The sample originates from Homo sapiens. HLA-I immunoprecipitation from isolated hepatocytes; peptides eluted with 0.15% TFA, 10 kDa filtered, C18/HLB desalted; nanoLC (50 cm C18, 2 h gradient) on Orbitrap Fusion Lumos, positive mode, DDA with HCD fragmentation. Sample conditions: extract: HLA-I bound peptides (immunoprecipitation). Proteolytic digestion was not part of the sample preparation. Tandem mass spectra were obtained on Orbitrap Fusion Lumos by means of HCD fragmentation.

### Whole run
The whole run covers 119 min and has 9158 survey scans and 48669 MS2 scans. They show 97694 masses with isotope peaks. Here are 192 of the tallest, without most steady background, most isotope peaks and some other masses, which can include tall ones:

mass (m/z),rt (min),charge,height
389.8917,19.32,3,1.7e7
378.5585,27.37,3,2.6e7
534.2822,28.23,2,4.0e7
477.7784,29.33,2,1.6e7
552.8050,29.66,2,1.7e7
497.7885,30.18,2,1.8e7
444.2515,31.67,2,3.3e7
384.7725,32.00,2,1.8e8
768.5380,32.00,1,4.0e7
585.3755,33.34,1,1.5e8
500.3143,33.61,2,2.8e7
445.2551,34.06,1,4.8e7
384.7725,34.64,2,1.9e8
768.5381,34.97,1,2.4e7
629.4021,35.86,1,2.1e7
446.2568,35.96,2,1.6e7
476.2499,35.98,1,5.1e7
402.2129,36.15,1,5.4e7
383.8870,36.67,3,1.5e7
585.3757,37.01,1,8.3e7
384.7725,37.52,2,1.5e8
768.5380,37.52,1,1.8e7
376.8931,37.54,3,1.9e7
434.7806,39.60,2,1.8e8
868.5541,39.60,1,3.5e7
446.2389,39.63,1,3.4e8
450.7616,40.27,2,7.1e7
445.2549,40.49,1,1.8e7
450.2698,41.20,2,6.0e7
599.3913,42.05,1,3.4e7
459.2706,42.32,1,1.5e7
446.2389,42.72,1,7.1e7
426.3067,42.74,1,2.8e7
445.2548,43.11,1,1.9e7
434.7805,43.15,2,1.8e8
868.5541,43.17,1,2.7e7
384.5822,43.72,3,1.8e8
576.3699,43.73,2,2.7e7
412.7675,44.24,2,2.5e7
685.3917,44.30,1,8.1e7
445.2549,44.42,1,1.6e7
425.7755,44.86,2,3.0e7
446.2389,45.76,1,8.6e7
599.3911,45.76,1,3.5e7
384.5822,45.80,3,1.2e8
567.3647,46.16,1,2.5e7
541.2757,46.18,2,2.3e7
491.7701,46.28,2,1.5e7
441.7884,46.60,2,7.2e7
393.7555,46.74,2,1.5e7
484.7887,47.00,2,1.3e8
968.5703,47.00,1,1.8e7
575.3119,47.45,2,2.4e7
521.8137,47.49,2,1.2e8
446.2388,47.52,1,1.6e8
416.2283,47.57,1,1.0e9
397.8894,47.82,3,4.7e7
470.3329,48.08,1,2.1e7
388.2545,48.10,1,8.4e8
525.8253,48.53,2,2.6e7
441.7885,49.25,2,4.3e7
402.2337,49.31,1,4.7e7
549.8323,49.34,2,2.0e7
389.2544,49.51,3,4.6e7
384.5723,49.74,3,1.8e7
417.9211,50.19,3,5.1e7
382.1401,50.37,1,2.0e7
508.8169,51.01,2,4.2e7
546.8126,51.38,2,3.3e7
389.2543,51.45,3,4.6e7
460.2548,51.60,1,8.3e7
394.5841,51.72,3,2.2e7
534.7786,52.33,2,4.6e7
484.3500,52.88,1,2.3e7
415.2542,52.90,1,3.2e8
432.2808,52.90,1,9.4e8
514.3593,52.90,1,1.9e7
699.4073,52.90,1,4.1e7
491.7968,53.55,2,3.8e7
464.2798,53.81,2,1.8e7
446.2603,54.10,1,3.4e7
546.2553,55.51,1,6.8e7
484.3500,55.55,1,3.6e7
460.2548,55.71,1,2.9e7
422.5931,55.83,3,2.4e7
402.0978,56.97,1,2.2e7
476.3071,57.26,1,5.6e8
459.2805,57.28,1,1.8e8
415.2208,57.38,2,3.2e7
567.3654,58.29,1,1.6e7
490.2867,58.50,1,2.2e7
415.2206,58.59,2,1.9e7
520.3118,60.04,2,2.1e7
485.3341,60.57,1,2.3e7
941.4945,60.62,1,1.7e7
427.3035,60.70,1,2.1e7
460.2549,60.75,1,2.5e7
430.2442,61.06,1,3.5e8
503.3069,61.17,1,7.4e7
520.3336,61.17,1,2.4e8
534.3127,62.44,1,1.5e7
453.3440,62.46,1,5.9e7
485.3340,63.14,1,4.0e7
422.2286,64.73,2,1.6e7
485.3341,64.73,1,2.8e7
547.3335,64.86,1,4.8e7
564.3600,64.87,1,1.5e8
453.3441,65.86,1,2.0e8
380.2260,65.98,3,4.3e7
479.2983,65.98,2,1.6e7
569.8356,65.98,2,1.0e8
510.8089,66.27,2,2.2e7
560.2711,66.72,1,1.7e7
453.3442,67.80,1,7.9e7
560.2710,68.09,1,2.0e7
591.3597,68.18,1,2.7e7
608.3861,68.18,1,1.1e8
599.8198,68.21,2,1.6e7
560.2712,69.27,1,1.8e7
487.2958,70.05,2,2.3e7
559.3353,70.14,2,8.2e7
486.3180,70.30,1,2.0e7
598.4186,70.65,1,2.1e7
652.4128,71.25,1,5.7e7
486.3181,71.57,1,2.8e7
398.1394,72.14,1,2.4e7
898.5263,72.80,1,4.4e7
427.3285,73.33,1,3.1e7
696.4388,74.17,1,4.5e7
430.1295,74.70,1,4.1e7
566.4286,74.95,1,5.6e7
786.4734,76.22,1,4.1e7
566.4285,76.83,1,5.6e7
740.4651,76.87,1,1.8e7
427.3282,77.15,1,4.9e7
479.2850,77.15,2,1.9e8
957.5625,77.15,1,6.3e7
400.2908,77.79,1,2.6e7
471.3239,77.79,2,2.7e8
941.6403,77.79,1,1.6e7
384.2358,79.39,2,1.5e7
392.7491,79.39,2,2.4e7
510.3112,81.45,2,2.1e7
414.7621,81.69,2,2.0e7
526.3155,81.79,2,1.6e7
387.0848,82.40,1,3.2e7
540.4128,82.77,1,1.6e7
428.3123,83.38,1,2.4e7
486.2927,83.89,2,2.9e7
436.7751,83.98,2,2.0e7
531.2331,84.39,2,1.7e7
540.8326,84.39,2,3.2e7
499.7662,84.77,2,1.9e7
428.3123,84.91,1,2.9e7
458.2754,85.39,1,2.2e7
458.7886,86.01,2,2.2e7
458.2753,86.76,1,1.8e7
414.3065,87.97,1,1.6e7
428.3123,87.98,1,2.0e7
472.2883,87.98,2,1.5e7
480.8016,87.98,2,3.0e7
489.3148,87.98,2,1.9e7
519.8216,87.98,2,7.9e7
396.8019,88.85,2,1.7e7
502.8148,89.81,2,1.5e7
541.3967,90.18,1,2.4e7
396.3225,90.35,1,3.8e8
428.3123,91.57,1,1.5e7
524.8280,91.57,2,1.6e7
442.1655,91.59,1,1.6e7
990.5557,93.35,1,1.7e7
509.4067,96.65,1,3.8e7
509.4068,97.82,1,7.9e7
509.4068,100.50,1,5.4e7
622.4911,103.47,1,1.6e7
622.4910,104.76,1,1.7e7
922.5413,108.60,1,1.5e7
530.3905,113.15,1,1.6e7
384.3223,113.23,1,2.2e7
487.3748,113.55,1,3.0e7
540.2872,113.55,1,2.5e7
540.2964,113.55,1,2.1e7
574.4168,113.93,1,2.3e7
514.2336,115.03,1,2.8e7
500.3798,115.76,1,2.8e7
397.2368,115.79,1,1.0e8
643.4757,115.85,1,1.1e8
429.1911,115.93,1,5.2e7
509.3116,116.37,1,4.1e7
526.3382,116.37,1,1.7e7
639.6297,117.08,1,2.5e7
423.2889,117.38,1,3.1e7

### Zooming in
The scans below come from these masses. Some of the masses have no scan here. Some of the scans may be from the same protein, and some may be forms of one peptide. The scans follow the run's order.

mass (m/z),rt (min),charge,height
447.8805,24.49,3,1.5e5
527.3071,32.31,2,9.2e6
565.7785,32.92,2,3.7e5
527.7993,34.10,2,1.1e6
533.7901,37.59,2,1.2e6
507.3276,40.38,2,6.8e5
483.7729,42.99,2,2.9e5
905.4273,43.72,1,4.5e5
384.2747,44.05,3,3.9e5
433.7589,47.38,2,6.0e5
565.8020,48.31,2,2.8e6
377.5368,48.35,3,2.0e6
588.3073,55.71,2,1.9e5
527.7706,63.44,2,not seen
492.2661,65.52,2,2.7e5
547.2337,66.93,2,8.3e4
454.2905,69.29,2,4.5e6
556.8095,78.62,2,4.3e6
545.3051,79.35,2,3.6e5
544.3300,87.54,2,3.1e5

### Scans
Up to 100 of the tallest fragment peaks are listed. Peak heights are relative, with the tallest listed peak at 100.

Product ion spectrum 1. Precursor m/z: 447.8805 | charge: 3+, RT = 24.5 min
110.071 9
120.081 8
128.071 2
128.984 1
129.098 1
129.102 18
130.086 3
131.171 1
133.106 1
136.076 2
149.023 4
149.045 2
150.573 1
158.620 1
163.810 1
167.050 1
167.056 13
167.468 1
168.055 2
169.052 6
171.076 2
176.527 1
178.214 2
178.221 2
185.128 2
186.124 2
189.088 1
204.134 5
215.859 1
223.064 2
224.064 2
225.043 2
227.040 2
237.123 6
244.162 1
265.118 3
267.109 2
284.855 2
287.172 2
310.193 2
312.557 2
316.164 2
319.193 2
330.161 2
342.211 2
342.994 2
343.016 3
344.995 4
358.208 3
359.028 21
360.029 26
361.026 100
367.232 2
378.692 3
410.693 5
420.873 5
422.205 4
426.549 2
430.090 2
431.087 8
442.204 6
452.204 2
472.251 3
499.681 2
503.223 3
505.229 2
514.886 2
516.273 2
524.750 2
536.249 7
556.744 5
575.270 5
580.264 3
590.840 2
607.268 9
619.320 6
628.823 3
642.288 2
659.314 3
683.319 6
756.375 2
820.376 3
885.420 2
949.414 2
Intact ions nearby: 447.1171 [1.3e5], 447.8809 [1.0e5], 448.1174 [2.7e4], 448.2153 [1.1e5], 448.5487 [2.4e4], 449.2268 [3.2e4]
Fragment ions: 204.134 [y2], 422.205 [y4], 536.249 [y5], 683.319 [y6], 820.376 [y7], 410.693 [y7²⁺], 949.414 [y8], 556.744 [y9²⁺], 607.268 [y10²⁺], 659.314 [b5], 330.161 [b5²⁺], 129.102 [y1-H2O], 130.086 [y1-NH3], 186.124 [y2-H2O], 287.172 [y3-CH4SO], 358.208 [y4-CH4SO], 472.251 [y5-CH4SO], 619.320 [y6-CH4SO], 756.375 [y7-CH4SO], 378.692 [y7-CH4SO²⁺], 885.420 [y8-CH4SO], 524.750 [y9-CH4SO²⁺], 575.270 [y10-CH4SO²⁺], 505.229 [b4-NH3], 642.288 [b5-NH3], 452.204 [b7-NH3²⁺], 426.549 [precursor-CH4SO³⁺], 442.204 [precursor-NH3³⁺], 110.071 [imm H], 120.081 [imm F], 136.076 [imm Y]
Plausible peptides:
#1 KTYEHFNAM(+15.99)GK (firm, 99%)
From: NADPH--cytochrome P450 reductase (POR, P16435)

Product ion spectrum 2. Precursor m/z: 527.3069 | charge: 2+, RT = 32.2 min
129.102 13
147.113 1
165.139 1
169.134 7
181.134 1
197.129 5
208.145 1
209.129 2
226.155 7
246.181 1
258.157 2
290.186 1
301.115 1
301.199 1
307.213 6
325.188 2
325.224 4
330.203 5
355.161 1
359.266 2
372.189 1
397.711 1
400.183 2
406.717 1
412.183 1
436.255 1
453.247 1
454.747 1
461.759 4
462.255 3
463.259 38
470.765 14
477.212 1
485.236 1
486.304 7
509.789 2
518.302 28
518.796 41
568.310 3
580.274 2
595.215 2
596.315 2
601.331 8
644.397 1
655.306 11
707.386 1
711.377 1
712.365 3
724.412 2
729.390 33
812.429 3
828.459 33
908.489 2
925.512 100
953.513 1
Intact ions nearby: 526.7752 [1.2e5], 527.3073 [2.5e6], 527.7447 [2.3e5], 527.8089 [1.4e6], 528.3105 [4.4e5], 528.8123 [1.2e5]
Fragment ions: 330.203 [y3], 486.304 [y4], 601.331 [y5], 729.390 [y6], 828.459 [y7], 925.512 [y8], 463.259 [y8²⁺], 226.155 [b2], 325.224 [b3], 568.310 [b5], 724.412 [b6], 461.759 [b8²⁺], 711.377 [y6-H2O], 712.365 [y6-NH3], 908.489 [y8-NH3], 454.747 [y8-NH3²⁺], 208.145 [b2-H2O], 209.129 [b2-NH3], 307.213 [b3-H2O], 436.255 [b4-NH3], 707.386 [b6-NH3], 453.247 [b8-NH3²⁺], 518.302 [precursor-H2O²⁺], 518.796 [precursor-NH3²⁺], 169.134 [int(PV-CO)], 197.129 [int(PV)], 325.188 [int(PVQ)], 596.315 [int(PVQDR)]
Plausible peptides:
#1 KPVQDRPTL (firm, 99%)
From: 4-hydroxyphenylpyruvate dioxygenase (HPD, P32754)

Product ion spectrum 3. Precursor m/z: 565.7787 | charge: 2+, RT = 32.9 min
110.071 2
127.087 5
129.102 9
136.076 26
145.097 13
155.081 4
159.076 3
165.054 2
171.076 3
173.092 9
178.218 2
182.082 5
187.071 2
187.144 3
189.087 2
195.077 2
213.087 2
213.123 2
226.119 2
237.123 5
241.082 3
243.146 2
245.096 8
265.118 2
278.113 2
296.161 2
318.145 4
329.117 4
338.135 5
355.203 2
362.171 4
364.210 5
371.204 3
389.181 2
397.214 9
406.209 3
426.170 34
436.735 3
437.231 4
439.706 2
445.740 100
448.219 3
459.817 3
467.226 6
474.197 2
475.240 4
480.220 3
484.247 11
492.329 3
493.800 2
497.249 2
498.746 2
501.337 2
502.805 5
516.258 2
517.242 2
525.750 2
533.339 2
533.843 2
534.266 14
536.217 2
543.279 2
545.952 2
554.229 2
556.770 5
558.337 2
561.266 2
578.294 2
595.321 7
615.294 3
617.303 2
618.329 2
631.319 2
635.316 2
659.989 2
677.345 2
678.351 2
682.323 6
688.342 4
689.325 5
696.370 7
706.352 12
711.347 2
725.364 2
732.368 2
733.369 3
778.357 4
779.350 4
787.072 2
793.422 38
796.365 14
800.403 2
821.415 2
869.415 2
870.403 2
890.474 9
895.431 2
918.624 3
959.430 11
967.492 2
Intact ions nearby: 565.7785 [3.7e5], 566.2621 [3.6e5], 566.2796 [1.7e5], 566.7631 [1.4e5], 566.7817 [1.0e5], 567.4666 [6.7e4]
Fragment ions: 182.082 [y1], 467.226 [y3], 595.321 [y4], 696.370 [y5], 793.422 [y6], 397.214 [y6²⁺], 890.474 [y7], 445.740 [y7²⁺], 241.082 [b2], 338.135 [b3], 475.240 [b8²⁺], 578.294 [y4-NH3], 678.351 [y5-H2O], 436.735 [y7-H2O²⁺], 437.231 [y7-NH3²⁺], 213.087 [a2], 556.770 [precursor-H2O²⁺], 296.161 [int(PPT)], 136.076 [imm Y]
Plausible peptides:
#1 (-17.03)-QEPPTKREY (firm, 99%)
From: UBX domain-containing protein 1 (UBXN1, Q04323)
Another precursor seems to contribute: ATYNKQPM(+15.99)Y [z=2] - 173.092 [b2], 329.117 [y2], 426.170 [y3], 554.229 [y4], 682.323 [y5], 706.352 [b6], 796.365 [y6], 959.430 [y7]

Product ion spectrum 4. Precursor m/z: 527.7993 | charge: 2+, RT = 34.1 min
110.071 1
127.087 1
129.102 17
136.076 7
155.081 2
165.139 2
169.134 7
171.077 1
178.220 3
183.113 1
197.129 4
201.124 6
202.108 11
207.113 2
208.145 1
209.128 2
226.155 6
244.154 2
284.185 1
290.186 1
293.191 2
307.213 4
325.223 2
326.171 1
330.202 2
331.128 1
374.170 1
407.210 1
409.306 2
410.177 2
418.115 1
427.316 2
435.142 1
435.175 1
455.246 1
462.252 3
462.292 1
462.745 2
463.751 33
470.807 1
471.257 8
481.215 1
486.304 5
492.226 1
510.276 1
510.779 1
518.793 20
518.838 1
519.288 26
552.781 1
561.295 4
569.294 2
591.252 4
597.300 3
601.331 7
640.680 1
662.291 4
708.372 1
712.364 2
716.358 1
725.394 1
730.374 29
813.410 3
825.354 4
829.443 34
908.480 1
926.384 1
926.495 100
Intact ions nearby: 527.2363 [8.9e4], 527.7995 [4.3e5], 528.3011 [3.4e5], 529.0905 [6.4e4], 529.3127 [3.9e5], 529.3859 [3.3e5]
Fragment ions: 730.374 [y6], 829.443 [y7], 926.495 [y8], 463.751 [y8²⁺], 226.155 [b2], 325.223 [b3], 908.480 [b8], 129.102 [y1-H2O], 712.364 [y6-H2O], 208.145 [b2-H2O], 209.128 [b2-NH3], 307.213 [b3-H2O], 518.793 [precursor-H2O²⁺], 519.288 [precursor-NH3²⁺], 169.134 [int(PV-CO)], 197.129 [int(PV)]
Plausible peptides:
#1 KPVPDKENK (good, 90%)
From: Antiviral innate immune response receptor RIG-I (RIGI, O95786)

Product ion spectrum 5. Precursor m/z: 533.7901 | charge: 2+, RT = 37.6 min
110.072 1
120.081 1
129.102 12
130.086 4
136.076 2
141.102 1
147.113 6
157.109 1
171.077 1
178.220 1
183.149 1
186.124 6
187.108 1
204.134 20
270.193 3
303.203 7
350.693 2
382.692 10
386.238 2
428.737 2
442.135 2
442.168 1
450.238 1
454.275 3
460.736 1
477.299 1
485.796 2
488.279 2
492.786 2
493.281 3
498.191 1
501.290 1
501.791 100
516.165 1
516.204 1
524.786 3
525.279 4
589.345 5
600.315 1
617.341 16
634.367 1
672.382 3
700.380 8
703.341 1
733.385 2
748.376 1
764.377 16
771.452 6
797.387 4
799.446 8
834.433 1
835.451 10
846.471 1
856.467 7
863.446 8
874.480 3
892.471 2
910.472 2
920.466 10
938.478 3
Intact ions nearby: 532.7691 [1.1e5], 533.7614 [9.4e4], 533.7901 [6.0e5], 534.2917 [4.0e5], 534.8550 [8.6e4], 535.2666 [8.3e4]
Fragment ions: 147.113 [y1], 204.134 [y2], 303.203 [y3], 450.238 [y4], 797.387 [y7], 910.472 [y8], 270.193 [b2], 454.275 [b4], 617.341 [b5], 764.377 [b6], 382.692 [b6²⁺], 863.446 [b7], 920.466 [b8], 460.736 [b8²⁺], 129.102 [y1-H2O], 130.086 [y1-NH3], 186.124 [y2-H2O], 187.108 [y2-NH3], 386.238 [y4-CH4SO], 733.385 [y7-CH4SO], 846.471 [y8-CH4SO], 600.315 [b5-NH3], 700.380 [b6-CH4SO], 799.446 [b7-CH4SO], 856.467 [b8-CH4SO], 589.345 [a5], 835.451 [a7], 892.471 [a8], 501.791 [precursor-CH4SO²⁺], 524.786 [precursor-H2O²⁺], 525.279 [precursor-NH3²⁺], 136.076 [imm Y]
Plausible peptides:
#1 RLPSYM(+15.99)VGK (firm, 99%)
From: Indolethylamine N-methyltransferase (INMT, O95050)

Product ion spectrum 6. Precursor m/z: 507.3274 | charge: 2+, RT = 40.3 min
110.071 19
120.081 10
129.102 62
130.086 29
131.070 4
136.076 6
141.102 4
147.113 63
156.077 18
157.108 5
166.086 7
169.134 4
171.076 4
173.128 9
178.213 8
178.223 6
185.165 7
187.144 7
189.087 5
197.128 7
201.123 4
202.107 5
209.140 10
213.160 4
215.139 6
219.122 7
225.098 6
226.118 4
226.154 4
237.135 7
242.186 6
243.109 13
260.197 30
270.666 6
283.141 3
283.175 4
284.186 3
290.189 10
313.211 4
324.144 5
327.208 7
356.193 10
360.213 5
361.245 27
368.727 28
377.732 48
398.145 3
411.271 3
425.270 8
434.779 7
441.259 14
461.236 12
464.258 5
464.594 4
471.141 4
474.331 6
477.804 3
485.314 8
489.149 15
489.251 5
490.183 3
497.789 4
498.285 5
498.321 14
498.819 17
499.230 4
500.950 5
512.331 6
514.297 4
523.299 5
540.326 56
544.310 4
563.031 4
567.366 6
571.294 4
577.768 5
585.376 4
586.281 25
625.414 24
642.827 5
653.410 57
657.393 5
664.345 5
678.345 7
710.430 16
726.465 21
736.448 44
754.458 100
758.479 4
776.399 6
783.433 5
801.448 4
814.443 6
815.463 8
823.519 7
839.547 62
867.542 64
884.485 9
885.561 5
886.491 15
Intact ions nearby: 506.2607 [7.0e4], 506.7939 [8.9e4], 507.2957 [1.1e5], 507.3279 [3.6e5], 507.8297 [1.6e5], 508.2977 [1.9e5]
Fragment ions: 147.113 [y1], 260.197 [y2], 361.245 [y3], 474.331 [y4], 758.479 [y7], 441.259 [b4], 540.326 [b5], 270.666 [b5²⁺], 653.410 [b6], 327.208 [b6²⁺], 754.458 [b7], 377.732 [b7²⁺], 867.542 [b8], 129.102 [y1-H2O], 130.086 [y1-NH3], 242.186 [y2-H2O], 523.299 [b5-NH3], 736.448 [b7-H2O], 368.727 [b7-H2O²⁺], 425.270 [b8-H2O²⁺], 512.331 [a5], 625.414 [a6], 726.465 [a7], 839.547 [a8], 498.321 [precursor-H2O²⁺], 498.819 [precursor-NH3²⁺], 185.165 [int(VI-CO)], 187.144 [int(IT-CO)], 197.128 [int(IT-H2O)], 213.160 [int(VI)], 215.139 [int(IT)]
Plausible peptides:
#1 RVGQVITIK (firm, 99%)
From: Acetyl-coenzyme A thioesterase (ACOT12, Q8WYK0)
Another precursor seems to contribute: KTSNLLLSH [z=2] - 156.077 [y1], 243.109 [y2], 356.193 [y3], 544.310 [b5], 657.393 [b6], 783.433 [y7], 884.485 [y8]

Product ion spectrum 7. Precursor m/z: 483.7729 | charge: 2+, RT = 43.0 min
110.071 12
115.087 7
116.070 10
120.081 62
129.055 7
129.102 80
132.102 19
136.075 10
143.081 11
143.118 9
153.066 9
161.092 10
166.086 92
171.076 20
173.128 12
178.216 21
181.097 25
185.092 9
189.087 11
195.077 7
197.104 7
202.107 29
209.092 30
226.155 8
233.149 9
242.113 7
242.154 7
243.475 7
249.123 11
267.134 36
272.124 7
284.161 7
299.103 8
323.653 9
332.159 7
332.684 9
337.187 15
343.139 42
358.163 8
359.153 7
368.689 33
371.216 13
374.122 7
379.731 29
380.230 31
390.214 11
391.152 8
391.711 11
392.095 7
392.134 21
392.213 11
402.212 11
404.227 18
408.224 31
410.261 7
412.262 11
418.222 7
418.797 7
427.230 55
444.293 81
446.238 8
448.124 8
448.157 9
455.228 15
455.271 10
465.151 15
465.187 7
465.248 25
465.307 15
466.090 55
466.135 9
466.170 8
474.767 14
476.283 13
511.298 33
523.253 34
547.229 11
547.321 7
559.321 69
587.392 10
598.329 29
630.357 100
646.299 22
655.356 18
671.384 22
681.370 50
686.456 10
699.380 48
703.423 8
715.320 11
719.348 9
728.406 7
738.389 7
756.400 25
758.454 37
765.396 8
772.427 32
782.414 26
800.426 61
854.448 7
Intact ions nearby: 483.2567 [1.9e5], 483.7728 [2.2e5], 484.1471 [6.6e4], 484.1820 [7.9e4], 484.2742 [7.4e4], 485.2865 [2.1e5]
Fragment ions: 132.102 [y1], 444.293 [y4], 559.321 [y5], 630.357 [y6], 758.454 [y7], 379.731 [y7²⁺], 209.092 [b2], 337.187 [b3], 408.224 [b4], 523.253 [b5], 368.689 [b7²⁺], 418.222 [b8²⁺], 371.216 [y7-NH3²⁺], 390.214 [b4-H2O], 719.348 [b7-NH3], 181.097 [a2], 380.230 [a4], 474.767 [precursor-H2O²⁺]
Plausible peptides:
#1 (-17.03)-QPKADGRVL (firm, 99%)
From: Integrin alpha-9 (ITGA9, Q13797)

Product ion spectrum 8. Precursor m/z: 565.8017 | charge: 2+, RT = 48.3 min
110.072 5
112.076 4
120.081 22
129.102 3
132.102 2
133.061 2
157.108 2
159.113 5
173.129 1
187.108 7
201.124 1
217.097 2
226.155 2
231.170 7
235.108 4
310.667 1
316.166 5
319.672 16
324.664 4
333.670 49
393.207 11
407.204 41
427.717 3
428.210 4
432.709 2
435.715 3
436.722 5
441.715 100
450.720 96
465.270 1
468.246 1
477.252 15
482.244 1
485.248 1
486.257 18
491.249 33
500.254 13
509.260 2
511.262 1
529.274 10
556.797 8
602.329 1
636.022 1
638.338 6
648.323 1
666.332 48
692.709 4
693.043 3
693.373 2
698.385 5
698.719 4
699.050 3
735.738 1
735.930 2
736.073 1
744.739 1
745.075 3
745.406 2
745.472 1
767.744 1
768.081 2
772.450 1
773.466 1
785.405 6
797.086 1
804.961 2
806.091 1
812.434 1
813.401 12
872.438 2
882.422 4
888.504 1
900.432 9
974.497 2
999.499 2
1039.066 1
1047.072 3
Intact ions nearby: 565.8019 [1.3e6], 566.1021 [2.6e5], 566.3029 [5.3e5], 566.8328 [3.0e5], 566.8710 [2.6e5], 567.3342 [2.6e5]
Fragment ions: 132.102 [y1], 231.170 [y2], 465.270 [y4], 602.329 [y5], 974.497 [y9], 529.274 [b5], 666.332 [b6], 333.670 [b6²⁺], 813.401 [b7], 407.204 [b7²⁺], 900.432 [b8], 450.720 [b8²⁺], 999.499 [b9], 500.254 [b9²⁺], 511.262 [b5-H2O], 648.323 [b6-H2O], 324.664 [b6-H2O²⁺], 882.422 [b8-H2O], 441.715 [b8-H2O²⁺], 491.249 [b9-H2O²⁺], 638.338 [a6], 785.405 [a7], 872.438 [a8], 556.797 [precursor-H2O²⁺], 159.113 [int(SV-CO)], 187.108 [int(SV)], 217.097 [int(FS-H2O)], 235.108 [int(FS)], 110.072 [imm H], 120.081 [imm F]
Plausible peptides:
#1 RPSTSHFSVL (firm, 99%)
From: Sialic acid-binding Ig-like lectin 11 (SIGLEC11, Q96RL6) (or a close relative)

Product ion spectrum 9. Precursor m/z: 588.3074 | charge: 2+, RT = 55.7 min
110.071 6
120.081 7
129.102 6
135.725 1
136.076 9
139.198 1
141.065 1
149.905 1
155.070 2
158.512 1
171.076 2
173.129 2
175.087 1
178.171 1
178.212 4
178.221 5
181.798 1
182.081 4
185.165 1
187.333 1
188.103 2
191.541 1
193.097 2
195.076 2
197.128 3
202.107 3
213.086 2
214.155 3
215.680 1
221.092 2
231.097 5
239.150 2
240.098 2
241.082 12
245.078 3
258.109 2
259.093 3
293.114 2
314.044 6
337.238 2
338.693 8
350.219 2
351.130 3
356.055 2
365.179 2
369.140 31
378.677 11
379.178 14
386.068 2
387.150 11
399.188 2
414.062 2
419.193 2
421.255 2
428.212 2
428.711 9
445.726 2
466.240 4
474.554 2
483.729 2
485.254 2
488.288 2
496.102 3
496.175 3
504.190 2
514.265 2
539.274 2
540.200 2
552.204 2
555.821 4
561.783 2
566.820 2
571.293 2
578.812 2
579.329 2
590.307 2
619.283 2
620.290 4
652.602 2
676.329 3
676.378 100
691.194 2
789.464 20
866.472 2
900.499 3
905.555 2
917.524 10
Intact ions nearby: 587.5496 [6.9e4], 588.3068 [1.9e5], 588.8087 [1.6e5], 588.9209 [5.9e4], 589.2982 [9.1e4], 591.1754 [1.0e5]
Fragment ions: 182.081 [y1], 466.240 [y4], 579.329 [y5], 676.378 [y6], 338.693 [y6²⁺], 789.464 [y7], 917.524 [y8], 259.093 [b2], 387.150 [b3], 866.472 [b7], 221.092 [y2-H2O], 900.499 [y8-NH3], 241.082 [b2-H2O], 369.140 [b3-H2O], 231.097 [a2], 240.098 [int(EQ-H2O)], 258.109 [int(EQ)], 136.076 [imm Y]
Plausible peptides:
#1 EEQLPLRAGY (firm, 99%)
From: SH2 domain-containing protein 4A (SH2D4A, Q9H788)

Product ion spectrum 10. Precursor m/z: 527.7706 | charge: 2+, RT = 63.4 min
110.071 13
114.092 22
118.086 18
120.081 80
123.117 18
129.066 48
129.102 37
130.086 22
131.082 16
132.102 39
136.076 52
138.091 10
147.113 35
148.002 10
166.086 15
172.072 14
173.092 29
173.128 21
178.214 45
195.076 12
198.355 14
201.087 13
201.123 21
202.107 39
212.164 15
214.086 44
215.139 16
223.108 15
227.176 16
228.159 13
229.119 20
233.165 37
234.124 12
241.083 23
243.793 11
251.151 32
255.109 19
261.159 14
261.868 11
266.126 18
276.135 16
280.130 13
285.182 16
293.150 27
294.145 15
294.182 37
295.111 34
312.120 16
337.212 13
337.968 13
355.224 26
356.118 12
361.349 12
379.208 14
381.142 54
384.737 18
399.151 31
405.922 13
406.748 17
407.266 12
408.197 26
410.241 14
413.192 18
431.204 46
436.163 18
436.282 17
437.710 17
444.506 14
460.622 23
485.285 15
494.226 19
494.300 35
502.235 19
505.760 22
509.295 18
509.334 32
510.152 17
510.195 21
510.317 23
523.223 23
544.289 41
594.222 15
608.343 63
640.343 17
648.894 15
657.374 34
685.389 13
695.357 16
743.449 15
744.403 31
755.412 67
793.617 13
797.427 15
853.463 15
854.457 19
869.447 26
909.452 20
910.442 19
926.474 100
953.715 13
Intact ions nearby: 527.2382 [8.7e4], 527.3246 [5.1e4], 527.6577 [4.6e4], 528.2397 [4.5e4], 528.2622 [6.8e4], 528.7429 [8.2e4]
Fragment ions: 147.113 [y1], 294.182 [y2], 407.266 [y3], 494.300 [y4], 608.343 [y5], 755.412 [y6], 869.447 [y7], 926.474 [y8], 129.066 [b2], 129.102 [y1-H2O], 130.086 [y1-NH3], 909.452 [y8-NH3], 120.081 [imm F]
Plausible peptides:
#1 GAGNFNSLFK (firm, 99%)
From: 4-hydroxyphenylpyruvate dioxygenase (HPD, P32754)

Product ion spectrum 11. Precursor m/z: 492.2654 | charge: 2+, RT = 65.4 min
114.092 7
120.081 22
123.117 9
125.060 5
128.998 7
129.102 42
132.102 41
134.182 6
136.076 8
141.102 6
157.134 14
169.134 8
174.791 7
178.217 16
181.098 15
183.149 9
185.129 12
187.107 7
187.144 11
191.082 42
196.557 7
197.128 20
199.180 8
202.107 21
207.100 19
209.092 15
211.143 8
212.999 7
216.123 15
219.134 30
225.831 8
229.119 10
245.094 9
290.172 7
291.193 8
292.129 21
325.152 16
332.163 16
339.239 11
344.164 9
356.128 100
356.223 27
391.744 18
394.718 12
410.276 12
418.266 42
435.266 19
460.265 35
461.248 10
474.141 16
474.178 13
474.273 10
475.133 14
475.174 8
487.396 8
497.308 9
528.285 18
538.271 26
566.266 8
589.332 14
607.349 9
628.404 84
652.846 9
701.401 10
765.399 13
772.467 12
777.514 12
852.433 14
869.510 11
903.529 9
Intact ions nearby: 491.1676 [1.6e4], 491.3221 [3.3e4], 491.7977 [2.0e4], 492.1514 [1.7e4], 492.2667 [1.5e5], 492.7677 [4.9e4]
Fragment ions: 132.102 [y1], 219.134 [y2], 290.172 [y3], 418.266 [y4], 628.404 [y6], 209.092 [b2], 356.128 [b3], 566.266 [b5], 765.399 [b7], 852.433 [b8], 114.092 [y1-H2O], 191.082 [b2-H2O], 292.129 [b3-CH4SO], 701.401 [b7-CH4SO], 181.098 [a2], 538.271 [a5], 460.265 [precursor-CH4SO²⁺], 339.239 [int(PLK)], 410.276 [int(PLKA)], 497.308 [int(PLKAS)]
Plausible peptides:
#1 (-17.03)-QPM(+15.99)PLKASL (firm, 99%)
From: Transmembrane emp24 domain-containing protein 5 (TMED5, Q9Y3A6)

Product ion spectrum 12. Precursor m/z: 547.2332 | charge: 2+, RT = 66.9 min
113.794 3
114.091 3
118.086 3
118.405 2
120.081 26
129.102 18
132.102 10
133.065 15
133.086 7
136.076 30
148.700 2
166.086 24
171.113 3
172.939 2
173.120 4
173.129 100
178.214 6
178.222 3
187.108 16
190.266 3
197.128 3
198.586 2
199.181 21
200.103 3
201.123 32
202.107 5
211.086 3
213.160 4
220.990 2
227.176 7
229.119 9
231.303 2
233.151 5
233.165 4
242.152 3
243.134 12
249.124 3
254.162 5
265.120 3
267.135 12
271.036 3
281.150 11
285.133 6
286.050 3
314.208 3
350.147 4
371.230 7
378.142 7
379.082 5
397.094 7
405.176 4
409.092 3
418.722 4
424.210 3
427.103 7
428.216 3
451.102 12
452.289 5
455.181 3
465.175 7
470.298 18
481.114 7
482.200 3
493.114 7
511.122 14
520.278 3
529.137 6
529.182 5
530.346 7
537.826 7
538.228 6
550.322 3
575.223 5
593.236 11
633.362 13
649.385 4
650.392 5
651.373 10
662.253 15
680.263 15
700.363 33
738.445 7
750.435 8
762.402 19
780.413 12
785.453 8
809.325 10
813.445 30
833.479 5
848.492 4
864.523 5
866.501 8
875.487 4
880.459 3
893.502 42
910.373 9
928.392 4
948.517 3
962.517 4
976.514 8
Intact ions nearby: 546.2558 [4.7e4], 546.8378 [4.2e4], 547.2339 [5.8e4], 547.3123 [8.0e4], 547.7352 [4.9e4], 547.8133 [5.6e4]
Fragment ions: 166.086 [y1], 267.135 [y2], 378.142 [b3], 465.175 [b4], 593.236 [b5], 680.263 [b6], 928.392 [b8], 249.124 [y2-H2O], 575.223 [b5-H2O], 662.253 [b6-H2O], 809.325 [b7-H2O], 910.373 [b8-H2O], 350.147 [a3], 538.228 [precursor-H2O²⁺], 120.081 [imm F]
Plausible peptides:
#1 (-17.03)-QEHSQSFTF (firm, 99%)
From: Chaperone Ric-8A (RIC8A, Q9NPQ8)

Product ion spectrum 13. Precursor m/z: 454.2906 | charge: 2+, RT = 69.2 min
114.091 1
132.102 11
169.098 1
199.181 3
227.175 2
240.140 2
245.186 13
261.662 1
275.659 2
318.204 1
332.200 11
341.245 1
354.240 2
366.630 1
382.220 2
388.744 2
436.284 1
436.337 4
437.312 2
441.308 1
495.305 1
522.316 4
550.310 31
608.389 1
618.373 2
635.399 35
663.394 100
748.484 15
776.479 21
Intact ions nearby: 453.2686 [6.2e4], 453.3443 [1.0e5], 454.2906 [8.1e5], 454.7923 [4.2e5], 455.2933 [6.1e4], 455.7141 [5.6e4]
Fragment ions: 132.102 [y1], 245.186 [y2], 382.220 [b4], 240.140 [b5²⁺], 550.310 [b6], 275.659 [b6²⁺], 663.394 [b7], 332.200 [b7²⁺], 776.479 [b8], 388.744 [b8²⁺], 114.091 [y1-H2O], 227.175 [y2-H2O], 522.316 [a6], 635.399 [a7], 748.484 [a8], 169.098 [int(PA)]
Plausible peptides:
#1 RPAGPALLL (firm, 99%)
From: Tissue alpha-L-fucosidase (FUCA1, P04066)

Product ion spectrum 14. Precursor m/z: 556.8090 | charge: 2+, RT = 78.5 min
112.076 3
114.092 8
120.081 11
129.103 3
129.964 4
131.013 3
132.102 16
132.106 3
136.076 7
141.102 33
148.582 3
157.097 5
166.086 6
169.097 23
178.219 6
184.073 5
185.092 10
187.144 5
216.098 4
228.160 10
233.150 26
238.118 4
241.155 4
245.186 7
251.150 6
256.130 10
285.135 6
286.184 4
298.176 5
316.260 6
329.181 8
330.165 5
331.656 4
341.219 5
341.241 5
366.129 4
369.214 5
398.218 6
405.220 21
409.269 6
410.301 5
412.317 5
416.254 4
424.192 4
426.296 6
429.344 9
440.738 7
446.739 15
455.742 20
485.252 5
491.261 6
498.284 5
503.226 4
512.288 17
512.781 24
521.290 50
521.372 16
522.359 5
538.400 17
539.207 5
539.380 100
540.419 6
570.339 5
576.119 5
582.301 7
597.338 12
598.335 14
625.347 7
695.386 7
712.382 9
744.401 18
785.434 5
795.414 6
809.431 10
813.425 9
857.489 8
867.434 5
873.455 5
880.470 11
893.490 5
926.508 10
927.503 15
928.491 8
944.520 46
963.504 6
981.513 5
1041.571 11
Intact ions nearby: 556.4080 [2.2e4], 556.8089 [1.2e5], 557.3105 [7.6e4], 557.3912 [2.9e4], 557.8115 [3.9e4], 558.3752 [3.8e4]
Fragment ions: 132.102 [y1], 233.150 [y2], 597.338 [y5], 744.401 [y6], 857.489 [y7], 944.520 [y8], 1041.571 [y9], 521.290 [y9²⁺], 169.097 [b2], 256.130 [b3], 369.214 [b4], 880.470 [b8], 440.738 [b8²⁺], 981.513 [b9], 491.261 [b9²⁺], 114.092 [y1-H2O], 329.181 [y3-H2O], 330.165 [y3-NH3], 926.508 [y8-H2O], 927.503 [y8-NH3], 512.288 [y9-H2O²⁺], 512.781 [y9-NH3²⁺], 238.118 [b3-H2O], 963.504 [b9-H2O], 141.102 [a2], 341.219 [a4], 157.097 [int(PS-CO)], 185.092 [int(PS)], 216.098 [int(NT)], 251.150 [int(HL)], 285.135 [int(FH)], 298.176 [int(PSL)], 398.218 [int(LFH)], 485.252 [int(SLFH)], 582.301 [int(PSLFH)], 695.386 [int(PSLFHL)], 120.081 [imm F]
Plausible peptides:
#1 APSLFHLNTL (firm, 99%)
From: Rho GTPase-activating protein 7 (DLC1, Q96QB1)

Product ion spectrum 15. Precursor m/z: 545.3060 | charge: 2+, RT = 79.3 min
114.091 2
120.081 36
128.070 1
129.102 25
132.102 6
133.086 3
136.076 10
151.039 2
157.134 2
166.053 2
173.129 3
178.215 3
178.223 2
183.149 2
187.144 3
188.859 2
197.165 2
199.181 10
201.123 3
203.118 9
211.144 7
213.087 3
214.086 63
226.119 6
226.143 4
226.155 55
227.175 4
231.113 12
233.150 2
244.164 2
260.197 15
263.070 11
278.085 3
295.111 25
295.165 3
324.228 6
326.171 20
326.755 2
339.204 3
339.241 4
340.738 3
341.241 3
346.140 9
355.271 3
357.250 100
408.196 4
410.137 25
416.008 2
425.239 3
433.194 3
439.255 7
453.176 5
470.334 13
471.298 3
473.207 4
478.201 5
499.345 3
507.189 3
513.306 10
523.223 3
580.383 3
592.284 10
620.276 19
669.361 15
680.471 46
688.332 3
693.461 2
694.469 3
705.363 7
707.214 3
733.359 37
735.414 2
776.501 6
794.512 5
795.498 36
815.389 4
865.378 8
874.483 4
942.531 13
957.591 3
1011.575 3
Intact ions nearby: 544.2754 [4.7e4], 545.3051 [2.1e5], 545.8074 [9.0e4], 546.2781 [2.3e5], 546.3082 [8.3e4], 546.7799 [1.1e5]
Fragment ions: 132.102 [y1], 260.197 [y2], 357.250 [y3], 470.334 [y4], 680.471 [y6], 340.738 [y6²⁺], 795.498 [y7], 942.531 [y8], 295.111 [b2], 410.137 [b3], 507.189 [b4], 620.276 [b5], 733.359 [b6], 114.091 [y1-H2O], 339.241 [y3-H2O], 231.113 [b2-CH4SO], 346.140 [b3-CH4SO], 669.361 [b6-CH4SO], 592.284 [a5], 705.363 [a6], 513.306 [precursor-CH4SO²⁺], 183.149 [int(PL-CO)], 199.181 [int(LL-CO)], 211.144 [int(PL)], 213.087 [int(DP)], 226.155 [int(PK)], 227.175 [int(LL)], 263.070 [int(M(+15.99)D)], 324.228 [int(PLL)], 326.171 [int(DPL)], 439.255 [int(DPLL)], 473.207 [int(M(+15.99)DPL)], 120.081 [imm F]
Plausible peptides:
#1 FM(+15.99)DPLLPKL (firm, 99%)
From: 4-hydroxyphenylpyruvate dioxygenase (HPD, P32754)

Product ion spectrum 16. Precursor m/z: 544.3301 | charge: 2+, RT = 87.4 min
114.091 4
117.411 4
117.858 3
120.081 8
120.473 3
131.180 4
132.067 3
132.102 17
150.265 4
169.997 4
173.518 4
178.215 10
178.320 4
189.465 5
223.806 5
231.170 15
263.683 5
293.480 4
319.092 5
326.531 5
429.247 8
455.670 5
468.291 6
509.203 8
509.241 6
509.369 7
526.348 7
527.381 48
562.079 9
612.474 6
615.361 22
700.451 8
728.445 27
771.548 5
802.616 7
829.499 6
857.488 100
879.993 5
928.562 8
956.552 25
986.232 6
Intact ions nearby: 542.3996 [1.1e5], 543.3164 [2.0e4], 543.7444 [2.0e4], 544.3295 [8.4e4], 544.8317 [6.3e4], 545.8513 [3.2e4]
Fragment ions: 132.102 [y1], 231.170 [y2], 468.291 [b4], 615.361 [b5], 728.445 [b6], 857.488 [b7], 429.247 [b7²⁺], 956.552 [b8], 114.091 [y1-H2O], 700.451 [a6], 928.562 [a8], 120.081 [imm F]
Plausible peptides:
#1 RPTLFLEVI (firm, 99%)
From: 4-hydroxyphenylpyruvate dioxygenase (HPD, P32754)

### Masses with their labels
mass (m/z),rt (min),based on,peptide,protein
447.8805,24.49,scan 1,KTYEHFNAM(+15.99)GK,POR
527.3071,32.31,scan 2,KPVQDRPTL,HPD
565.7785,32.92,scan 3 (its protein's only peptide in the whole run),(-17.03)-QEPPTKREY,UBXN1 (rests on one peptide)
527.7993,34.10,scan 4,KPVPDKENK,RIGI
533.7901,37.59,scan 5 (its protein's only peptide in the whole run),RLPSYM(+15.99)VGK,INMT (rests on one peptide)
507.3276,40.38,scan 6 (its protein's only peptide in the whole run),RVGQVITIK,ACOT12 (rests on one peptide)
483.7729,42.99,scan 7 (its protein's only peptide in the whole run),(-17.03)-QPKADGRVL,ITGA9 (rests on one peptide)
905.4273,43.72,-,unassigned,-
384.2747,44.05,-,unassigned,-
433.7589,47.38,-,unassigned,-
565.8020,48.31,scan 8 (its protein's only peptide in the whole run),RPSTSHFSVL,SIGLEC11 (or a close relative) (rests on one peptide)
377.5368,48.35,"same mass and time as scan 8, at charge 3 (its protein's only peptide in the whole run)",RPSTSHFSVL,SIGLEC11 (or a close relative) (rests on one peptide)
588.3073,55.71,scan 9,EEQLPLRAGY,SH2D4A
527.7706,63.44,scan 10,GAGNFNSLFK,HPD
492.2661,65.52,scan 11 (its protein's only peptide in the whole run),(-17.03)-QPM(+15.99)PLKASL,TMED5 (rests on one peptide)
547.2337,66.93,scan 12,(-17.03)-QEHSQSFTF,RIC8A
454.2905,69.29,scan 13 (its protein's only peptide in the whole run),RPAGPALLL,FUCA1 (rests on one peptide)
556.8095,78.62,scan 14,APSLFHLNTL,DLC1
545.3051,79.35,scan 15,FM(+15.99)DPLLPKL,HPD
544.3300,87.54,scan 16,RPTLFLEVI,HPD

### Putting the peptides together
- Scans 2, 10, 15 and 16: 4 peptides of 4-hydroxyphenylpyruvate dioxygenase (HPD, P32754). These scans cover residues 165-173, 338-351 and 360-369 of its 393 residues.